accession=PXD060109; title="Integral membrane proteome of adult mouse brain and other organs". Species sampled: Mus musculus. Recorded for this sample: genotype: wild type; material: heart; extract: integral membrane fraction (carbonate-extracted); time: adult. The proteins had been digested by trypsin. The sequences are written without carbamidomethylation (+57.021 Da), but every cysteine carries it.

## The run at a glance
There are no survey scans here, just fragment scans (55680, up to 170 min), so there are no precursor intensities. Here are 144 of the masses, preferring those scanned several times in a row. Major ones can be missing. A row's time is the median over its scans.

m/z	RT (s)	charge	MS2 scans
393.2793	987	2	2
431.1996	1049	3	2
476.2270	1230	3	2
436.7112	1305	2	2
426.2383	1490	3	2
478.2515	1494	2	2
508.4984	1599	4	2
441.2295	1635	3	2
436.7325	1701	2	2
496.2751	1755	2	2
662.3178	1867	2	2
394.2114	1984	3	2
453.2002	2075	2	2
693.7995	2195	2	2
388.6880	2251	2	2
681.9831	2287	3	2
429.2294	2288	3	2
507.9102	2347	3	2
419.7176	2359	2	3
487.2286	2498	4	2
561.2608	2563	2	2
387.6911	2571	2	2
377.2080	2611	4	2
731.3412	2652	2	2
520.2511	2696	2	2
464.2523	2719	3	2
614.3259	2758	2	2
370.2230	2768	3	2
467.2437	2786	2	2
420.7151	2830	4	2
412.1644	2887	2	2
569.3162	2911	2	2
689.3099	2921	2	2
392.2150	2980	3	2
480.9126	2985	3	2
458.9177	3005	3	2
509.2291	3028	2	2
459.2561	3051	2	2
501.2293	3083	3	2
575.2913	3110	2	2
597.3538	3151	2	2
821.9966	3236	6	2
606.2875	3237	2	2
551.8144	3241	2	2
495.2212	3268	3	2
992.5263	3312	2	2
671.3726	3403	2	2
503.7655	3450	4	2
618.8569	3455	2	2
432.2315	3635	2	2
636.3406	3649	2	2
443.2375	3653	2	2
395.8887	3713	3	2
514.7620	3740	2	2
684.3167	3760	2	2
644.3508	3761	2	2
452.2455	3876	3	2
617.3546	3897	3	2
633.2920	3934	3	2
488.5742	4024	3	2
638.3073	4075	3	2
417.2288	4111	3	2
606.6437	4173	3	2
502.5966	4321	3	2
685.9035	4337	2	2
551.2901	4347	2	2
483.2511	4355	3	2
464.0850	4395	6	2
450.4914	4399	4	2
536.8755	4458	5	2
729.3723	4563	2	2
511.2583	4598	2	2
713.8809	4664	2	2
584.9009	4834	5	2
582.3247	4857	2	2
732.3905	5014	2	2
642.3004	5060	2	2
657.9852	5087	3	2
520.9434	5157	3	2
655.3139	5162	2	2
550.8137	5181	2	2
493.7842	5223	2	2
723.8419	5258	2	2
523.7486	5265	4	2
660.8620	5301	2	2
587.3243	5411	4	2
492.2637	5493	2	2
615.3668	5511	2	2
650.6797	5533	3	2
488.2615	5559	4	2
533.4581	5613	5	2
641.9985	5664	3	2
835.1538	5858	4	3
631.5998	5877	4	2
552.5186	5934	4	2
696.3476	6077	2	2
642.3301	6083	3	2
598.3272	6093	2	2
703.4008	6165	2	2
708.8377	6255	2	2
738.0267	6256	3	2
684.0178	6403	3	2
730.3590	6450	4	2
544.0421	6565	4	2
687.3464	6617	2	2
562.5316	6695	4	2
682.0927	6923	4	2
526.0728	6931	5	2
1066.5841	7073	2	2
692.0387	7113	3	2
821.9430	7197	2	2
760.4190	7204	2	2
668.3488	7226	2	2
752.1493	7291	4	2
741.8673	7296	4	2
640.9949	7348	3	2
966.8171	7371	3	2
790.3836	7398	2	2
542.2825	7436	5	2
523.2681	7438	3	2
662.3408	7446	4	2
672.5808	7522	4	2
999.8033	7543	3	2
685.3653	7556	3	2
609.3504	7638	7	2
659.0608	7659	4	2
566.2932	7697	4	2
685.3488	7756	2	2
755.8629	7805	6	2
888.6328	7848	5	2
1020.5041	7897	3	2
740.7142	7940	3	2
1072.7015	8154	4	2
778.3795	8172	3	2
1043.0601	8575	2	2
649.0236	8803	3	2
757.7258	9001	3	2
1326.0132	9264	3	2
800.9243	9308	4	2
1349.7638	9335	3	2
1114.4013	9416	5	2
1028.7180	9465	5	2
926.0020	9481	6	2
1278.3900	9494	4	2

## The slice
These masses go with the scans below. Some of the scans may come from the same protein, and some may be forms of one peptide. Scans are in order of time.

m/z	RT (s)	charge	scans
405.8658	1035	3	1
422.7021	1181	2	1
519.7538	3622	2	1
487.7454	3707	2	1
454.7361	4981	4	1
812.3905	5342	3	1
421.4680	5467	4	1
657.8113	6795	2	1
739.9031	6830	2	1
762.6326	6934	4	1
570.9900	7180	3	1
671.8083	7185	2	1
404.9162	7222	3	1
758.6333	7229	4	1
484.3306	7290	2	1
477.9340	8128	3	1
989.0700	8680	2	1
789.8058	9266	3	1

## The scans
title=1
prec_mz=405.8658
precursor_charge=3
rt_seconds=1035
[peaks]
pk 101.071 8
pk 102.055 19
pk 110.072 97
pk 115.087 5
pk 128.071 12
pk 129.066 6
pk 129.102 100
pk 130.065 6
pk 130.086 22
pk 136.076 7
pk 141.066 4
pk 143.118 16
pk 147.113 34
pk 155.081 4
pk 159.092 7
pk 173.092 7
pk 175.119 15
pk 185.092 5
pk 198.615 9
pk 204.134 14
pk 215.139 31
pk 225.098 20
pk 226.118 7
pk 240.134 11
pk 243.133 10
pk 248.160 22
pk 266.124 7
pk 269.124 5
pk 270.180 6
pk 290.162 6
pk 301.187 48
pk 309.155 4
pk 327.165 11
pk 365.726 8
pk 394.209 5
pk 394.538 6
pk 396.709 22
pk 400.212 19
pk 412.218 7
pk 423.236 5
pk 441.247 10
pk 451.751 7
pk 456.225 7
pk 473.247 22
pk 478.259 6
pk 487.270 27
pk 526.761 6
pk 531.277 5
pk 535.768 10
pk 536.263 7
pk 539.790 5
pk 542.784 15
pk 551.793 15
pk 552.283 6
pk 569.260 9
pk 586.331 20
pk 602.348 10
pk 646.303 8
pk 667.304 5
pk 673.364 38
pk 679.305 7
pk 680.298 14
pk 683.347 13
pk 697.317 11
Fragment assignments:
imm(Q): 101.071
a1: 102.055
y1-H2O: 129.102
y1-NH3: 130.086
y1: 147.113
b3++: 173.092
y2: 204.134
b2-H2O: 240.134
y3: 301.187
b3-H2O: 327.165
y4-H2O: 412.218
int(KSPQ): 441.247
y5: 531.277
y6: 646.303
b6-H2O: 667.304
Match: EKSPQDTEPGK, almost certain

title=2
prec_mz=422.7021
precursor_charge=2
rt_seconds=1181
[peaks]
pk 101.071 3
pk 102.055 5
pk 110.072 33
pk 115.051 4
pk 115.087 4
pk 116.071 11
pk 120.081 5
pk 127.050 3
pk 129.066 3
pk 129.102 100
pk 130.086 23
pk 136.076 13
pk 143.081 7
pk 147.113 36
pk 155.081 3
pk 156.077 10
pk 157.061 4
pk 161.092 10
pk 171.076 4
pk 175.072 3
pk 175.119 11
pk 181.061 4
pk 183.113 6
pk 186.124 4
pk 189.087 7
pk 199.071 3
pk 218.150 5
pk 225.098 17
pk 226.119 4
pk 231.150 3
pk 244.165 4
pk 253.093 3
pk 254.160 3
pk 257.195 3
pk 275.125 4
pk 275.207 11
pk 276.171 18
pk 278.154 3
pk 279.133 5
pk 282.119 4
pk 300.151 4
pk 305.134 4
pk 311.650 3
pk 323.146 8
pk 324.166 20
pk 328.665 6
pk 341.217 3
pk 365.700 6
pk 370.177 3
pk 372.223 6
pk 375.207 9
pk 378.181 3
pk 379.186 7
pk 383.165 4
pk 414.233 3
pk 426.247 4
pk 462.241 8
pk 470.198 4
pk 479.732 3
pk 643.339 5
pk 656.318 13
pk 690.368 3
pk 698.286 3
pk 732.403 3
Fragment assignments:
imm(H): 110.072
y1-H2O: 129.102
y1-NH3: 130.086
y1: 147.113
a2: 161.092
b2-H2O: 171.076
b2: 189.087
b6-H2O++: 275.125
y2: 278.154
int(GHS): 282.119
y5++: 300.151
y6++: 328.665
y7-H2O++: 370.177
y3: 375.207
y7++: 379.186
b4: 383.165
y4: 462.241
b5: 470.198
y6: 656.318
b7: 698.286
Match: STGHSPMK, almost certain

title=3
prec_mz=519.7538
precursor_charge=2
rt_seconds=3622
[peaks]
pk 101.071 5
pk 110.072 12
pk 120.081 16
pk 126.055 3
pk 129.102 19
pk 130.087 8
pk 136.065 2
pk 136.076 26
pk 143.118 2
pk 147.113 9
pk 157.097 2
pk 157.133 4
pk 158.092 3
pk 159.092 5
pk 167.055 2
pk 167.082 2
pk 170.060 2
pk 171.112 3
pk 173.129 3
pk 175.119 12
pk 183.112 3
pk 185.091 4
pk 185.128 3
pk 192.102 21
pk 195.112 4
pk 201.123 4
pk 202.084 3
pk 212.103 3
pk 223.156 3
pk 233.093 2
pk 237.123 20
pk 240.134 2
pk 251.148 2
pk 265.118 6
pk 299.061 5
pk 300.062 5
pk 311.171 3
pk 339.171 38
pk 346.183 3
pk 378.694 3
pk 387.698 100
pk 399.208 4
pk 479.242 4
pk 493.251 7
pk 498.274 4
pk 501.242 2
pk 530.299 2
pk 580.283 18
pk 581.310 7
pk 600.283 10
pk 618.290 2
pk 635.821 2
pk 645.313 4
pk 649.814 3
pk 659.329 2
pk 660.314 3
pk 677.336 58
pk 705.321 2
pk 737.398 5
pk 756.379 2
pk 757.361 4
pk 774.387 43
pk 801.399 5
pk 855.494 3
Fragment assignments:
imm(F): 120.081
imm(Y): 136.076
int(PS-CO): 157.097
y1-NH3: 158.092
int(PS-H2O): 167.082
y1: 175.119
int(PS): 185.091
int(PP): 195.112
a2: 237.123
b2: 265.118
y6++: 339.171
y3: 346.183
y7-H2O++: 378.694
y7++: 387.698
y4: 493.251
y5: 580.283
y6-H2O: 659.329
y6-NH3: 660.314
y6: 677.336
y7-H2O: 756.379
y7-NH3: 757.361
y7: 774.387
Match: YTPPSFGNR, almost certain

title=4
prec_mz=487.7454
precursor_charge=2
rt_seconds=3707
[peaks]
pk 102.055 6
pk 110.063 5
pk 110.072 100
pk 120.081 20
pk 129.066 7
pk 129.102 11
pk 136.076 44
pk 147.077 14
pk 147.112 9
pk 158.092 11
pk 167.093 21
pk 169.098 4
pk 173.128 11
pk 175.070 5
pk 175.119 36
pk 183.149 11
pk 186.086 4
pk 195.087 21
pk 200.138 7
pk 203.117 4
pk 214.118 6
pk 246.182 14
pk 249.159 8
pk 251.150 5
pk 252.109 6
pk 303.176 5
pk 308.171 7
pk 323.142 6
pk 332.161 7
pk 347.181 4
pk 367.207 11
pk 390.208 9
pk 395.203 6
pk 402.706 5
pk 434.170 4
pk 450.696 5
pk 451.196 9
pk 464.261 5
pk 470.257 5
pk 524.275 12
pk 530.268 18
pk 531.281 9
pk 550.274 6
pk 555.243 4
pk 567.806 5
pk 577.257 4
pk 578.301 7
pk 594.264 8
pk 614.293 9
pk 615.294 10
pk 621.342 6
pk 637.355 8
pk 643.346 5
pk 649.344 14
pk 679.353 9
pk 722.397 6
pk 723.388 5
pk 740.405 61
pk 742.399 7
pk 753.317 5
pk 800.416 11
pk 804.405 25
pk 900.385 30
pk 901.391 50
Fragment assignments:
y1-H2O: 129.102
imm(Y): 136.076
a2: 147.077
y1: 147.112
b2: 175.070
y2: 246.182
y4: 524.275
y5: 637.355
y6: 800.416
Match: SSYIYDVK, almost certain
Another precursor seems to contribute: VNIHGGAVSLGHPIGM[+15.9949]SGAR/4 at m/z 487.26, with y1 175.119, b2 214.118, y3 303.176, y4 390.208, b4 464.261, b6 578.301, y6 594.264, b7 649.344, y8 804.405

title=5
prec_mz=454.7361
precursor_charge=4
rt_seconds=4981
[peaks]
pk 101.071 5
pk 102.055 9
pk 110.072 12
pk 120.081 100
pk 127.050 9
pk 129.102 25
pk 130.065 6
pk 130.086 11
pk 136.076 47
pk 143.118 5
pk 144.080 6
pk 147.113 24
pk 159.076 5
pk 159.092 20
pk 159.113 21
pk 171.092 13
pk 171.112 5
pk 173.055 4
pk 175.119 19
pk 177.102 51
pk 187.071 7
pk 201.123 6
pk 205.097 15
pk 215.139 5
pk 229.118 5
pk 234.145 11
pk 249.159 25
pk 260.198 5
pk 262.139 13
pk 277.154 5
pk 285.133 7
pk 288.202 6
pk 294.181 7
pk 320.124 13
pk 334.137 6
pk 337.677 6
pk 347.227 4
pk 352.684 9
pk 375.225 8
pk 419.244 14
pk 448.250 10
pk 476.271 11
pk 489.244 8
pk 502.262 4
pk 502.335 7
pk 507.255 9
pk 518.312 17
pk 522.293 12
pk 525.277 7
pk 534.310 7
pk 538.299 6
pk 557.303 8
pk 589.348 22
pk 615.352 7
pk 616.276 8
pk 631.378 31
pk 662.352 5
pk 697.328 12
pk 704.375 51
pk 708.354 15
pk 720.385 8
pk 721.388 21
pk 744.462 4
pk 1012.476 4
Fragment assignments: no assignments
Match: no confident match

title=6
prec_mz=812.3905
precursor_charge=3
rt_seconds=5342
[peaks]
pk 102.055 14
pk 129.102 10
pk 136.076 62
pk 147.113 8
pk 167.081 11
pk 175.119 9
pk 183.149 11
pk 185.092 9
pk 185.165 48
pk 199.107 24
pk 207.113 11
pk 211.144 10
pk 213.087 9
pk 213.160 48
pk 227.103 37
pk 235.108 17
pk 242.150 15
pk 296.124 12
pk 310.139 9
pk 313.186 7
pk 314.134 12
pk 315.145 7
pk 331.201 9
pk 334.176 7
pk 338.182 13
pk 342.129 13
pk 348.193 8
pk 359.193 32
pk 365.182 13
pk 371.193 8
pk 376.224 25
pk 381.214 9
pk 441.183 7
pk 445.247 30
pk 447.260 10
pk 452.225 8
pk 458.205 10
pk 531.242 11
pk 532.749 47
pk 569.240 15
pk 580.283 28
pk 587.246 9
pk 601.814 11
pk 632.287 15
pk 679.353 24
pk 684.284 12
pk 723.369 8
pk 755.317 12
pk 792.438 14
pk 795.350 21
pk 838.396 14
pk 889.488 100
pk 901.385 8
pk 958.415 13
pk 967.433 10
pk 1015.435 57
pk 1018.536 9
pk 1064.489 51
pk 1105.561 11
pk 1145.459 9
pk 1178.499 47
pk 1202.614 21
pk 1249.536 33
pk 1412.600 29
Fragment assignments:
imm(E): 102.055
imm(Y): 136.076
y1: 175.119
b2: 242.150
int(PSE-H2O): 296.124
int(PSE): 314.134
y2: 338.182
int(EDP): 342.129
b3: 371.193
y7++: 445.247
y3: 452.225
y4: 580.283
y10++: 601.814
y5: 679.353
y6: 792.438
y7: 889.488
y8: 1018.536
y9: 1105.561
y10: 1202.614
Match: LQETLSSTEEDPSEPLVQNYR, almost certain
Another precursor seems to contribute: EPTMQWQEDPEPEDENVYAK/3 at m/z 812.35, with y1 147.113, b2 227.103, y3 381.214, b5 587.246, y6 723.369, y7 838.396, b7 901.385, y8 967.433, y9 1064.489, b9 1145.459

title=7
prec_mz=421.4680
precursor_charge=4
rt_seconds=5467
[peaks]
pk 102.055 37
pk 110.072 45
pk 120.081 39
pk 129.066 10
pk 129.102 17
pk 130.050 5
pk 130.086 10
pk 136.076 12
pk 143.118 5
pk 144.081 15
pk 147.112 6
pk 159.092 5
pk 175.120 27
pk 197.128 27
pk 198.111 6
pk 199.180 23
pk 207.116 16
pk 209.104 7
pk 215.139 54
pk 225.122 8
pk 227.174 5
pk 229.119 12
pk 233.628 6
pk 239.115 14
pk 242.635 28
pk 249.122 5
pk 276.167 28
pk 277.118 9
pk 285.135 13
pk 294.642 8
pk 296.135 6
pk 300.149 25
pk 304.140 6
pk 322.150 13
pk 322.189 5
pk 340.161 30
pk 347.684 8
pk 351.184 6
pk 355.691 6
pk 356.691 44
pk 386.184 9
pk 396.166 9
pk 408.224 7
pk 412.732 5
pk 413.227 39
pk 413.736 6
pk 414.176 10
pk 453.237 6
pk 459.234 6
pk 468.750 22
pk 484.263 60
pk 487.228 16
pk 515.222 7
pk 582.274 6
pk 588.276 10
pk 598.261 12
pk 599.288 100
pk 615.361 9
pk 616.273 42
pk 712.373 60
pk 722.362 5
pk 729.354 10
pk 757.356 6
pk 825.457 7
Fragment assignments:
imm(E): 102.055
imm(H): 110.072
imm(F): 120.081
y1: 175.120
y3-H2O++: 198.111
int(IL-CO): 199.180
y3++: 207.116
int(AH): 209.104
int(IL): 227.174
int(LD): 229.119
y4-H2O++: 233.628
int(TH): 239.115
y4++: 242.635
int(FE-CO): 249.122
y2: 276.167
int(FE): 277.118
int(HF): 285.135
y5++: 300.149
b3-H2O: 322.150
b3: 340.161
y6-H2O++: 347.684
y6++: 356.691
int(THF): 386.184
int(HFE-H2O): 396.166
y3: 413.227
int(HFE): 414.176
a4: 459.234
y8-H2O++: 468.750
y4: 484.263
b4: 487.228
int(THFE): 515.222
a5: 588.276
b5-H2O: 598.261
y5: 599.288
b5: 616.273
y6: 712.373
b6: 729.354
y7: 825.457
Match: TTHFEIEILDAHTR, almost certain

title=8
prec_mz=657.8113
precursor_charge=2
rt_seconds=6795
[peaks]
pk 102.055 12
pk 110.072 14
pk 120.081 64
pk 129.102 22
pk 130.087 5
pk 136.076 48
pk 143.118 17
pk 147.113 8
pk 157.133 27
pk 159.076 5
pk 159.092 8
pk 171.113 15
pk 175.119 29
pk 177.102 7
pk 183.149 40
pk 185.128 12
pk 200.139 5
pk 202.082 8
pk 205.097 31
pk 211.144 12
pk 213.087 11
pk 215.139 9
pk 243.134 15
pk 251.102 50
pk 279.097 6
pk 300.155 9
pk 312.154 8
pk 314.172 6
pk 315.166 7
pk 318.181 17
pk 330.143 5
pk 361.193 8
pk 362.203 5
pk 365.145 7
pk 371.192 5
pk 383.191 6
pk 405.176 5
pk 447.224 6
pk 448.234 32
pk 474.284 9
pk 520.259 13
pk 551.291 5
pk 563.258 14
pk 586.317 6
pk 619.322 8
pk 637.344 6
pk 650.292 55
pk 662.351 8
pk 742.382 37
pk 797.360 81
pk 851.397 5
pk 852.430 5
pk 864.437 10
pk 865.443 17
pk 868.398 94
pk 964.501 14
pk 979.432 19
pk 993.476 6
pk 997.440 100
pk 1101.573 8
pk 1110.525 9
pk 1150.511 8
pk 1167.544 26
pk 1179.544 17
Fragment assignments:
imm(E): 102.055
imm(F): 120.081
int(GI-CO): 143.118
int(GI): 171.113
y1: 175.119
a2: 177.102
b2: 205.097
int(IE-CO): 215.139
int(IE): 243.134
int(GIE): 300.155
int(IEA): 314.172
b3: 318.181
int(GIEA): 371.192
b4: 447.224
y3: 448.234
y4: 563.258
y5: 650.292
y6: 797.360
y7: 868.398
y8-H2O: 979.432
y8: 997.440
y9: 1110.525
y10-NH3: 1150.511
y10: 1167.544
Match: FGIEAFSDCLR, almost certain

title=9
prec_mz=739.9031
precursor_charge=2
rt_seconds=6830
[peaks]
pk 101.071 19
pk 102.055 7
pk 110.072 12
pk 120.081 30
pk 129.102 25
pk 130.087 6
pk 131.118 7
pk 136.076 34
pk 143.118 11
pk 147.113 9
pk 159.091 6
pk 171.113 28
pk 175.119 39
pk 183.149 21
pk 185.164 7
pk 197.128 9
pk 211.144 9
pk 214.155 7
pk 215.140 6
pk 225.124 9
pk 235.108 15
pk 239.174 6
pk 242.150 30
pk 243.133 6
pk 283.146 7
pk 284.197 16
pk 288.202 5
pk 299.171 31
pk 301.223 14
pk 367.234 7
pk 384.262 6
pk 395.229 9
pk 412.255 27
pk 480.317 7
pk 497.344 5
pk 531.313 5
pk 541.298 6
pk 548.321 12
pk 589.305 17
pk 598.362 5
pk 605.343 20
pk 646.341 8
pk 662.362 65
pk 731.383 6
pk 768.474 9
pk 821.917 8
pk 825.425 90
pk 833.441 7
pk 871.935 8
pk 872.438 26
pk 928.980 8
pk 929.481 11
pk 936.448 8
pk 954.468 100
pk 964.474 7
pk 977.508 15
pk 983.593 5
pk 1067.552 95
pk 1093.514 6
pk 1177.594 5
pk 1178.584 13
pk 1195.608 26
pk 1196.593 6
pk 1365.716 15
Fragment assignments:
imm(Q): 101.071
imm(E): 102.055
imm(Y): 136.076
a2: 143.118
b2: 171.113
y1: 175.119
int(LQ-CO): 214.155
int(LE-CO): 215.140
int(LE-H2O): 225.124
int(LQ): 242.150
int(LE): 243.133
b3: 284.197
y2: 288.202
int(GLQ): 299.171
a4: 384.262
b4-NH3: 395.229
b4: 412.255
y4: 548.321
y10-H2O++: 589.305
y5: 605.343
y11-NH3++: 646.341
y6: 662.362
p-NH3++: 731.383
y7: 825.425
y8: 954.468
y9: 1067.552
y10-H2O: 1177.594
y10-NH3: 1178.584
y10: 1195.608
y12: 1365.716
Match: IGLQLEYGGPYLR, almost certain

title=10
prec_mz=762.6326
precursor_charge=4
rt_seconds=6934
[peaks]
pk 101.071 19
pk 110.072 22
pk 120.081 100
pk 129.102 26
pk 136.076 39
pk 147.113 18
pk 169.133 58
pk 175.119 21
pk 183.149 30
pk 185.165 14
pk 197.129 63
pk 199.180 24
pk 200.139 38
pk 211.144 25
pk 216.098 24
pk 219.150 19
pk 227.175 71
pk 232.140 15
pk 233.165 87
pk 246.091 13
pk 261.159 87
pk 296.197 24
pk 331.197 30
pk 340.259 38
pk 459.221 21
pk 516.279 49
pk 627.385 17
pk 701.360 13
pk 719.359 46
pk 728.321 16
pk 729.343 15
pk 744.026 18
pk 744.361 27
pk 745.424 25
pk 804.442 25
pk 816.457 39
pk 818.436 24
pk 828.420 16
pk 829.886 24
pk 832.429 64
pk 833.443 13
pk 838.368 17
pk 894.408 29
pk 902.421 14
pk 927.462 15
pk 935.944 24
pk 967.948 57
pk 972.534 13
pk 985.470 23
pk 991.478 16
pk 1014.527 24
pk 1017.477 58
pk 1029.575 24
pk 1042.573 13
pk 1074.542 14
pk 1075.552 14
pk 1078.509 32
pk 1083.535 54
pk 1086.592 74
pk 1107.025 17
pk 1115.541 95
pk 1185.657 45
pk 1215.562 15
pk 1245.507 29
Fragment assignments:
imm(Q): 101.071
imm(H): 110.072
imm(F): 120.081
imm(Y): 136.076
int(VP-CO): 169.133
y1: 175.119
int(VP): 197.129
int(SQ): 216.098
y2: 232.140
a2: 233.165
b2: 261.159
int(VPV): 296.197
b7-H2O: 701.360
y6: 729.343
y19+++: 744.026
y19+++ iso1: 744.361
b8: 818.436
y7: 828.420
y14++: 829.886
y15++: 894.408
y16-CH4SO++: 935.944
y16++: 967.948
y8: 991.478
y17++: 1017.477
y9: 1078.509
y19-CH4SO++: 1083.535
y19-NH3++: 1107.025
y19++: 1115.541
y10: 1215.562
Match: IFVGSSQVPVVFENTDLHSYVVM[+15.9949]NHGR, almost certain

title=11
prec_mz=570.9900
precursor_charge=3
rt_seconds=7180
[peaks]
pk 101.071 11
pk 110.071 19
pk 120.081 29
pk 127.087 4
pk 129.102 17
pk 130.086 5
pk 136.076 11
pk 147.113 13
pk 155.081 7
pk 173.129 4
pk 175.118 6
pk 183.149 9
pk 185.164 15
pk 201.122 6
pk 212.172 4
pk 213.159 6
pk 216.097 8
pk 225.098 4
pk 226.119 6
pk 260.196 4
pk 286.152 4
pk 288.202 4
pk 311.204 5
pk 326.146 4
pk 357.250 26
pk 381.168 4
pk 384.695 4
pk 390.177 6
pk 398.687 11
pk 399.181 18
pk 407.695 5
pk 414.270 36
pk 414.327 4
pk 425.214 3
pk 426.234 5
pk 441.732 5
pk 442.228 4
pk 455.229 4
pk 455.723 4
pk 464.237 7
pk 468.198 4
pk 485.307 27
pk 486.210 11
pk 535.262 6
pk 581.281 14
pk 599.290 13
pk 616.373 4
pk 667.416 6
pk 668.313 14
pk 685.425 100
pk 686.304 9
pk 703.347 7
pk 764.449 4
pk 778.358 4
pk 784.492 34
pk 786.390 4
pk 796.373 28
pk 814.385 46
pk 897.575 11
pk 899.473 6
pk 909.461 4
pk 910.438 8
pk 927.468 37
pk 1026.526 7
Fragment assignments:
imm(Q): 101.071
imm(H): 110.071
imm(F): 120.081
int(GP-CO): 127.087
y1-H2O: 129.102
y1-NH3: 130.086
y1: 147.113
int(GP): 155.081
int(SL-CO): 173.129
int(LV-CO): 185.164
int(SL): 201.122
int(LV): 213.159
int(SQ): 216.097
int(HS): 225.098
int(AGP): 226.119
y2: 260.196
y3: 357.250
b3-H2O: 381.168
b7-H2O++: 398.687
b3: 399.181
b7++: 407.695
y4: 414.270
int(HSLS): 425.214
b8-H2O++: 455.229
b8-NH3++: 455.723
b8++: 464.237
b4-H2O: 468.198
y5: 485.307
b4: 486.210
b5-H2O: 581.281
b5: 599.290
y7-H2O: 667.416
b6-H2O: 668.313
y7: 685.425
y8: 784.492
a7: 786.390
b7-H2O: 796.373
b7: 814.385
y9: 897.575
a8: 899.473
b8-H2O: 909.461
b8-NH3: 910.438
b8: 927.468
b9: 1026.526
Match: NFHSLSQLVLSAGPLK, almost certain

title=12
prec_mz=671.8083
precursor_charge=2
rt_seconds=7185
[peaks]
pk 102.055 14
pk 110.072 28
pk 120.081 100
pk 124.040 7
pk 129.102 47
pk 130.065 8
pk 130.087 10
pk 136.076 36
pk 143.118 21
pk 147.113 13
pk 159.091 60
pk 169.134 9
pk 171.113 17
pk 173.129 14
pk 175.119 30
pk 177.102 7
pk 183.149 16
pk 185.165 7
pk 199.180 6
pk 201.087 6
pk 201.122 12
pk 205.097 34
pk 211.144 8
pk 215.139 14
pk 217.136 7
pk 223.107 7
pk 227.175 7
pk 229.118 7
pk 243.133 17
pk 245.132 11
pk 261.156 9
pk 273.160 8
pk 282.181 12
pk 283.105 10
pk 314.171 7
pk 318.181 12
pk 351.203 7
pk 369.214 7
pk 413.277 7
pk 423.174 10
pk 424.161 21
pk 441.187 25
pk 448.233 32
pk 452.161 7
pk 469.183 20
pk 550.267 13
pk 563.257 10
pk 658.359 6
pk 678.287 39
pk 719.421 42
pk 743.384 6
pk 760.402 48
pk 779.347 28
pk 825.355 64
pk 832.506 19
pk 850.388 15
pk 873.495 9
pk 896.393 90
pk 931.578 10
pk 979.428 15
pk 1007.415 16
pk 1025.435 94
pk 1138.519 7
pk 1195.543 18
Relative to scan 8, this peptide measures about 27.99 Da heavier. Shared peaks include scan 8's b2, b3, y1, y3 and y4. Moved by the same mass: that scan's y5 to 678.287, y6 to 825.355, y7 to 896.393, y8 to 1025.435, y9 to 1138.519.
Fragment assignments:
imm(E): 102.055
imm(F): 120.081
int(GI-CO): 143.118
int(GI): 171.113
y1: 175.119
a2: 177.102
int(EA): 201.087
b2: 205.097
int(IE-CO): 215.139
int(IE): 243.133
int(IEA): 314.171
b3: 318.181
y3: 448.233
y4: 563.257
y5: 678.287
y6: 825.355
y7: 896.393
y8: 1025.435
y9: 1138.519
y10: 1195.543
Match: FGIEAFS[+27.9949]DCLR, highly likely

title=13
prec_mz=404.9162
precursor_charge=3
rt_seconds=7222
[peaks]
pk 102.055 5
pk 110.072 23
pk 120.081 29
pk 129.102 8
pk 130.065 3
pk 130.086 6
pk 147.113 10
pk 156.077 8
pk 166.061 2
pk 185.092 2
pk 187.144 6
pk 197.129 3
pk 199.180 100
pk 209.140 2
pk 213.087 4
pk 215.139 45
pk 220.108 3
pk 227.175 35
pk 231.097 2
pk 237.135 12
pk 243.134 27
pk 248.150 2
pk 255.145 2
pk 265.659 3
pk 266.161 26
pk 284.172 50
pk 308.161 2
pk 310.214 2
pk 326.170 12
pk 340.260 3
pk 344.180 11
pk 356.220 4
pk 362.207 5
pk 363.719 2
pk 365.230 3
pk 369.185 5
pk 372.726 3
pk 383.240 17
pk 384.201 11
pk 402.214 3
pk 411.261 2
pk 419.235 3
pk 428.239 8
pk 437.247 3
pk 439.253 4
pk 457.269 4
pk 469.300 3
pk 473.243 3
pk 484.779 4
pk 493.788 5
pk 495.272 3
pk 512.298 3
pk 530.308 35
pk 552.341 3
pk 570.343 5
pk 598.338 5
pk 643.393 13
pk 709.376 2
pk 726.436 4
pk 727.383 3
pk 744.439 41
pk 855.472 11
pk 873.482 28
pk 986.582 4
Fragment assignments:
imm(E): 102.055
imm(H): 110.072
imm(F): 120.081
y1-H2O: 129.102
y1-NH3: 130.086
y1: 147.113
int(TL-CO): 187.144
int(TL-H2O): 197.129
a2: 199.180
int(VH-CO): 209.140
int(ET-H2O): 213.087
int(TL): 215.139
b2: 227.175
int(ET): 231.097
int(VH): 237.135
int(LE): 243.134
y4++: 265.659
y2-H2O: 266.161
y2: 284.172
int(LET-H2O): 326.170
b3: 340.260
int(LET): 344.180
int(LLE): 356.220
int(TLF): 362.207
y6-H2O++: 363.719
y3-H2O: 365.230
y6++: 372.726
y3: 383.240
int(FVH): 384.201
y7-H2O++: 428.239
y7++: 437.247
int(LLET): 457.269
b4: 469.300
y8-H2O++: 484.779
y8++: 493.788
y4-H2O: 512.298
y4: 530.308
b5-H2O: 552.341
y5: 643.393
y6-H2O: 726.436
y6: 744.439
y7-H2O: 855.472
y7: 873.482
Match: LLLETLFVHK, almost certain

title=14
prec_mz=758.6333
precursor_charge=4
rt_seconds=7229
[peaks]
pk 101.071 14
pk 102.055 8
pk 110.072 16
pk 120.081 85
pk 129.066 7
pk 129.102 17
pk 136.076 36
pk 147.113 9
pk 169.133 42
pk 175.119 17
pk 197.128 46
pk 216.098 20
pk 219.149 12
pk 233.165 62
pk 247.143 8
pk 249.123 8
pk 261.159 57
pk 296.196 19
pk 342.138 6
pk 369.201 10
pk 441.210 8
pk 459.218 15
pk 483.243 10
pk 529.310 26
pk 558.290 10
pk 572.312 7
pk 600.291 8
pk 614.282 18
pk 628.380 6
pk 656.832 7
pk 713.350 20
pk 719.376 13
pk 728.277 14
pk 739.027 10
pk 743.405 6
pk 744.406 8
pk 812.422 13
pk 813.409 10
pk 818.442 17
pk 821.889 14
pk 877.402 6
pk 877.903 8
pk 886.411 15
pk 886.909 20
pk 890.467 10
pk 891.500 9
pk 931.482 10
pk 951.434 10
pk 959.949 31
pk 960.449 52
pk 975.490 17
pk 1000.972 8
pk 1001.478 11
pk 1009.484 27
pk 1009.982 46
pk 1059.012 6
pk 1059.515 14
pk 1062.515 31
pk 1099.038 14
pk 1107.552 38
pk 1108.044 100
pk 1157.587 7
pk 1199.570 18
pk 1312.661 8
Against scan 10, this peptide measures about 16.00 Da lighter. The peaks in common include scan 10's b2, b8 and y1. Shifted by that mass: that scan's y6 to 713.350, y7 to 812.422, y8 to 975.490, y9 to 1062.515, y10 to 1199.570.
Fragment assignments:
imm(Q): 101.071
imm(E): 102.055
imm(H): 110.072
imm(F): 120.081
imm(Y): 136.076
int(VP-CO): 169.133
y1: 175.119
int(VP): 197.128
int(SQ): 216.098
int(FV-CO): 219.149
a2: 233.165
int(FV): 247.143
b2: 261.159
int(VPV): 296.196
y3: 369.201
y4: 483.243
int(PVVFE): 572.312
y10++: 600.291
y5: 614.282
y11++: 656.832
y6: 713.350
b7: 719.376
y7: 812.422
b8: 818.442
y14++: 821.889
y15-H2O++: 877.402
y15-NH3++: 877.903
y15++: 886.411
y15++ iso1: 886.909
y16-NH3++: 951.434
y16++: 959.949
y16++ iso1: 960.449
y8: 975.490
y17-NH3++: 1000.972
y17-NH3++ iso1: 1001.478
y17++: 1009.484
y17++ iso1: 1009.982
y18++: 1059.012
y18++ iso1: 1059.515
y9: 1062.515
y19-NH3++: 1099.038
y19++: 1107.552
y10: 1199.570
y11: 1312.661
Match: IFVGSSQVPVVFENTDLHSYVVMNHGR, almost certain

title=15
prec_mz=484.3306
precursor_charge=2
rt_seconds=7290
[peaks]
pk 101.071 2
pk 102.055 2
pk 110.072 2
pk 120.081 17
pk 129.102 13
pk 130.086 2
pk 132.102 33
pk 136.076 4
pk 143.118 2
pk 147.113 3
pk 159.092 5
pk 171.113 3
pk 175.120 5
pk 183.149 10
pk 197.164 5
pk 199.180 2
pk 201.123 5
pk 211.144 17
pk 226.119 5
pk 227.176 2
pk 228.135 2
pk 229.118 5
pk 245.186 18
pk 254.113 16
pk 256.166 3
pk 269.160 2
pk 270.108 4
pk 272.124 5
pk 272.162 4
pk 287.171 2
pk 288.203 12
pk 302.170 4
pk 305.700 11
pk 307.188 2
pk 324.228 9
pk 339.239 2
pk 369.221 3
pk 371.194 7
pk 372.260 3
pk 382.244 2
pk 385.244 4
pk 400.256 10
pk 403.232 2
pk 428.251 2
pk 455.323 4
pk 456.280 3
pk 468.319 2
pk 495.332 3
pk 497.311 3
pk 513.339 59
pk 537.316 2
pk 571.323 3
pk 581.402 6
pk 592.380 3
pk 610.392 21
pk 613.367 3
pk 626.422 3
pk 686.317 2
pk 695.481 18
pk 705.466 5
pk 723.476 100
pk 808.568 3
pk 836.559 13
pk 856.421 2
Fragment assignments:
y1: 132.102
int(IP-CO): 183.149
int(IP): 211.144
y2-H2O: 227.176
y2: 245.186
b3-H2O: 269.160
int(SAI): 272.162
b3: 287.171
b6++: 305.700
int(IIP): 324.228
a4: 372.260
b4-H2O: 382.244
int(SAII): 385.244
b4: 400.256
y4: 455.323
b5-H2O: 495.332
b5: 513.339
b6-H2O: 592.380
b6: 610.392
a7: 695.481
b7-H2O: 705.466
b7: 723.476
a8: 808.568
b8: 836.559
Match: KSAIIPLIL, almost certain

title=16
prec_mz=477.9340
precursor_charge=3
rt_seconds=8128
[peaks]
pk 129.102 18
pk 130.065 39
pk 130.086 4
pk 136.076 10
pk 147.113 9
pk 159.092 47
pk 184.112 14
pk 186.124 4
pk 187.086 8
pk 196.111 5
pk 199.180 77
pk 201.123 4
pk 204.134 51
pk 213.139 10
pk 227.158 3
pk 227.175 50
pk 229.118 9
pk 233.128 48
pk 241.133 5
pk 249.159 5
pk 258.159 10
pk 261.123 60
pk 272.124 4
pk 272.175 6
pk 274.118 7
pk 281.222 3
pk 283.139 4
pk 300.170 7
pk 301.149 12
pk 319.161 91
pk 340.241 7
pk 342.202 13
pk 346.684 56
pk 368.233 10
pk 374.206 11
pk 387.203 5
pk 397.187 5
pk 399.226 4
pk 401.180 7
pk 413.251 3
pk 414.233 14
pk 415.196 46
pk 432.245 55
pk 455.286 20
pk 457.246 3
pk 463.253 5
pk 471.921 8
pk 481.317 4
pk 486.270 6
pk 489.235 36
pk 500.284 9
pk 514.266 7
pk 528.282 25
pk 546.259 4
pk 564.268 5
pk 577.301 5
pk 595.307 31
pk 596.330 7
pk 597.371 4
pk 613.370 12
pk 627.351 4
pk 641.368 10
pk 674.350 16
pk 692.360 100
Fragment assignments:
y1-H2O: 129.102
y1-NH3: 130.086
imm(Y): 136.076
y1: 147.113
imm(W): 159.092
y2-H2O: 186.124
a2: 199.180
int(LD-CO): 201.123
y2: 204.134
b2: 227.175
int(LD): 229.118
int(PY-CO): 233.128
int(PY): 261.123
y3-H2O: 301.149
y3: 319.161
int(ILD): 342.202
y6++: 346.684
int(PYI): 374.206
int(DWV): 401.180
y4-H2O: 414.233
int(LDW): 415.196
y4: 432.245
b4: 455.286
int(PYIN[+0.9840]): 489.235
int(LDWV): 514.266
int(ILDW): 528.282
int(PYIN[+0.9840]G): 546.259
y5: 595.307
a5: 613.370
b5: 641.368
y6: 692.360
Match: LILDWVPYIN[+0.9840]GK, almost certain

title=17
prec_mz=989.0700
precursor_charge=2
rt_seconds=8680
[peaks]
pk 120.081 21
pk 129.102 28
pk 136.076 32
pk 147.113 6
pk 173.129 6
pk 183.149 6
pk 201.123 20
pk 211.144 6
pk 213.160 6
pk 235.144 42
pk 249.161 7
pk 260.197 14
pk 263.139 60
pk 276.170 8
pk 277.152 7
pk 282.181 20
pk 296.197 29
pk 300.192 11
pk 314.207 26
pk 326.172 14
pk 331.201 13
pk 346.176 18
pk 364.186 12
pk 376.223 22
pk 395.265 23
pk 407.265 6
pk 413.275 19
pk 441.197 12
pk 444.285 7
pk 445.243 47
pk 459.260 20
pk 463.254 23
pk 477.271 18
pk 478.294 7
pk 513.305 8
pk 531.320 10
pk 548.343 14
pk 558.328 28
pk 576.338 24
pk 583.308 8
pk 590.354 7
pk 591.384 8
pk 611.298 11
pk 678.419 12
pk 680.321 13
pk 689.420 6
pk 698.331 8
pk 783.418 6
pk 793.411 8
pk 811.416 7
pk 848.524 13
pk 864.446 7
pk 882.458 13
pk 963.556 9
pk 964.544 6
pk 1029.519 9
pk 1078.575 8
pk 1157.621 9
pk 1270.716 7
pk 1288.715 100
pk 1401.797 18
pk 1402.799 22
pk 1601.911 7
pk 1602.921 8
Fragment assignments:
imm(F): 120.081
imm(Y): 136.076
int(IS-CO): 173.129
int(LP-CO): 183.149
int(IS): 201.123
int(LP): 211.144
a2: 235.144
int(YI-CO): 249.161
y2: 260.197
b2: 263.139
int(FK): 276.170
int(YI): 277.152
int(ISL-H2O): 296.197
int(ISL): 314.207
int(PLD): 326.172
int(YIS-H2O): 346.176
int(YIS): 364.186
b3: 376.223
y3: 407.265
int(PLDD): 441.197
b4-H2O: 445.243
b4: 463.254
int(YISL): 477.271
a5: 548.343
b5-H2O: 558.328
b5: 576.338
y5: 591.384
y6: 678.419
b6: 689.420
y8: 848.524
y9: 963.556
y10: 1078.575
y12: 1288.715
y13: 1401.797
y13 iso1: 1402.799
y15: 1601.911
y15 iso1: 1602.921
Match: VYISLLPLDDGLSLAFKI, almost certain

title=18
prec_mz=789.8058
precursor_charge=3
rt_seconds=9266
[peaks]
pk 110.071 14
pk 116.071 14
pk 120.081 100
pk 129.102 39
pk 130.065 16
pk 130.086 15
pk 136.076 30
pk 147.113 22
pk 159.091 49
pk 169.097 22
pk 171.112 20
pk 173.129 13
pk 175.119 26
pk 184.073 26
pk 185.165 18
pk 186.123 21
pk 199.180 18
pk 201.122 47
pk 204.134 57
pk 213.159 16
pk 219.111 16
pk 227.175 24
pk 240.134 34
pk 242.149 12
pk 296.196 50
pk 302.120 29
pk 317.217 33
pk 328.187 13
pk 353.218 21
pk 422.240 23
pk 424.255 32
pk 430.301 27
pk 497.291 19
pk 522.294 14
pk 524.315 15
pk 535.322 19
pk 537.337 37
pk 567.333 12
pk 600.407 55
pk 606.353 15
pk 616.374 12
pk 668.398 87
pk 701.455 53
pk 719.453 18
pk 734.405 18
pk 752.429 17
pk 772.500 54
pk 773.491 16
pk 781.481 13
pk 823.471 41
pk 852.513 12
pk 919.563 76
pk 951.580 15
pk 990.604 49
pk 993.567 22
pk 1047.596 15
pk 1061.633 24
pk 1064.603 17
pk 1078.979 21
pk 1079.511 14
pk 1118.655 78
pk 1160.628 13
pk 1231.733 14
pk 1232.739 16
Fragment assignments:
imm(F): 120.081
y1-H2O: 129.102
y1-NH3: 130.086
y1: 147.113
int(PA): 169.097
int(LG): 171.112
a2: 173.129
y2-H2O: 186.123
int(LL-CO): 199.180
b2: 201.122
y2: 204.134
int(AF): 219.111
int(LL): 227.175
int(PAA): 240.134
int(ALG): 242.149
b3-H2O: 296.196
y3: 317.217
int(IPAA): 353.218
int(PAALA): 424.255
y4: 430.301
b6-H2O: 535.322
int(PAALAL): 537.337
y6: 600.407
y13++: 616.374
y7: 701.455
b8-H2O: 719.453
y8: 772.500
y9: 919.563
y10: 990.604
y11: 1061.633
y12: 1118.655
y13: 1231.733
y13 iso1: 1232.739
Match: LSIPAALALGSAALGAAFATGLLLGK, almost certain

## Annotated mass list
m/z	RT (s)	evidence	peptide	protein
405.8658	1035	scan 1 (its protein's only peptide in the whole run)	EKSPQDTEPGK	Parm1 (rests on one peptide)
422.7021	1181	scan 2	STGHSPMK	Tecrl
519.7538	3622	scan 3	YTPPSFGNR	Tecrl
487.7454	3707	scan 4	SSYIYDVK	Tecrl
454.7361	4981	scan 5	unknown	-
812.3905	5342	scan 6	LQETLSSTEEDPSEPLVQNYR	Ca14
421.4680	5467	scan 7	TTHFEIEILDAHTR	Tecrl
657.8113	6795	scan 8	FGIEAFSDCLR	Bdh1
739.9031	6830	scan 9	IGLQLEYGGPYLR	Tecrl
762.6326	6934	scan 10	IFVGSSQVPVVFENTDLHSYVVM[+15.9949]NHGR	Nid1
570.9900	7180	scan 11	NFHSLSQLVLSAGPLK	Tecrl
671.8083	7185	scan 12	FGIEAFS[+27.9949]DCLR	Bdh1
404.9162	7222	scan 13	LLLETLFVHK	Tecrl
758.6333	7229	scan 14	IFVGSSQVPVVFENTDLHSYVVMNHGR	Nid1
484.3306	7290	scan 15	KSAIIPLIL	Tecrl
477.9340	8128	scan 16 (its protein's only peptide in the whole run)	LILDWVPYIN[+0.9840]GK	Uqcr11 (rests on one peptide)
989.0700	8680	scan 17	VYISLLPLDDGLSLAFKI	Comtd1
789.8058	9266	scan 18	LSIPAALALGSAALGAAFATGLLLGK	Comtd1

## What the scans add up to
- Scans 2, 3, 4, 7, 9, 11, 13 and 15: 8 peptides of Trans-2,3-enoyl-CoA reductase-like (Tecrl, Q8BFZ1). These scans cover residues 30-45, 55-68, 102-114, 163-170, 195-204, 206-213, 238-246 and 353-361 of its 361 residues.
- Scans 17 and 18: 2 peptides of Catechol O-methyltransferase domain-containing protein 1 (Comtd1, Q8BIG7). These scans cover residues 8-33 and 245-262 of its 262 residues.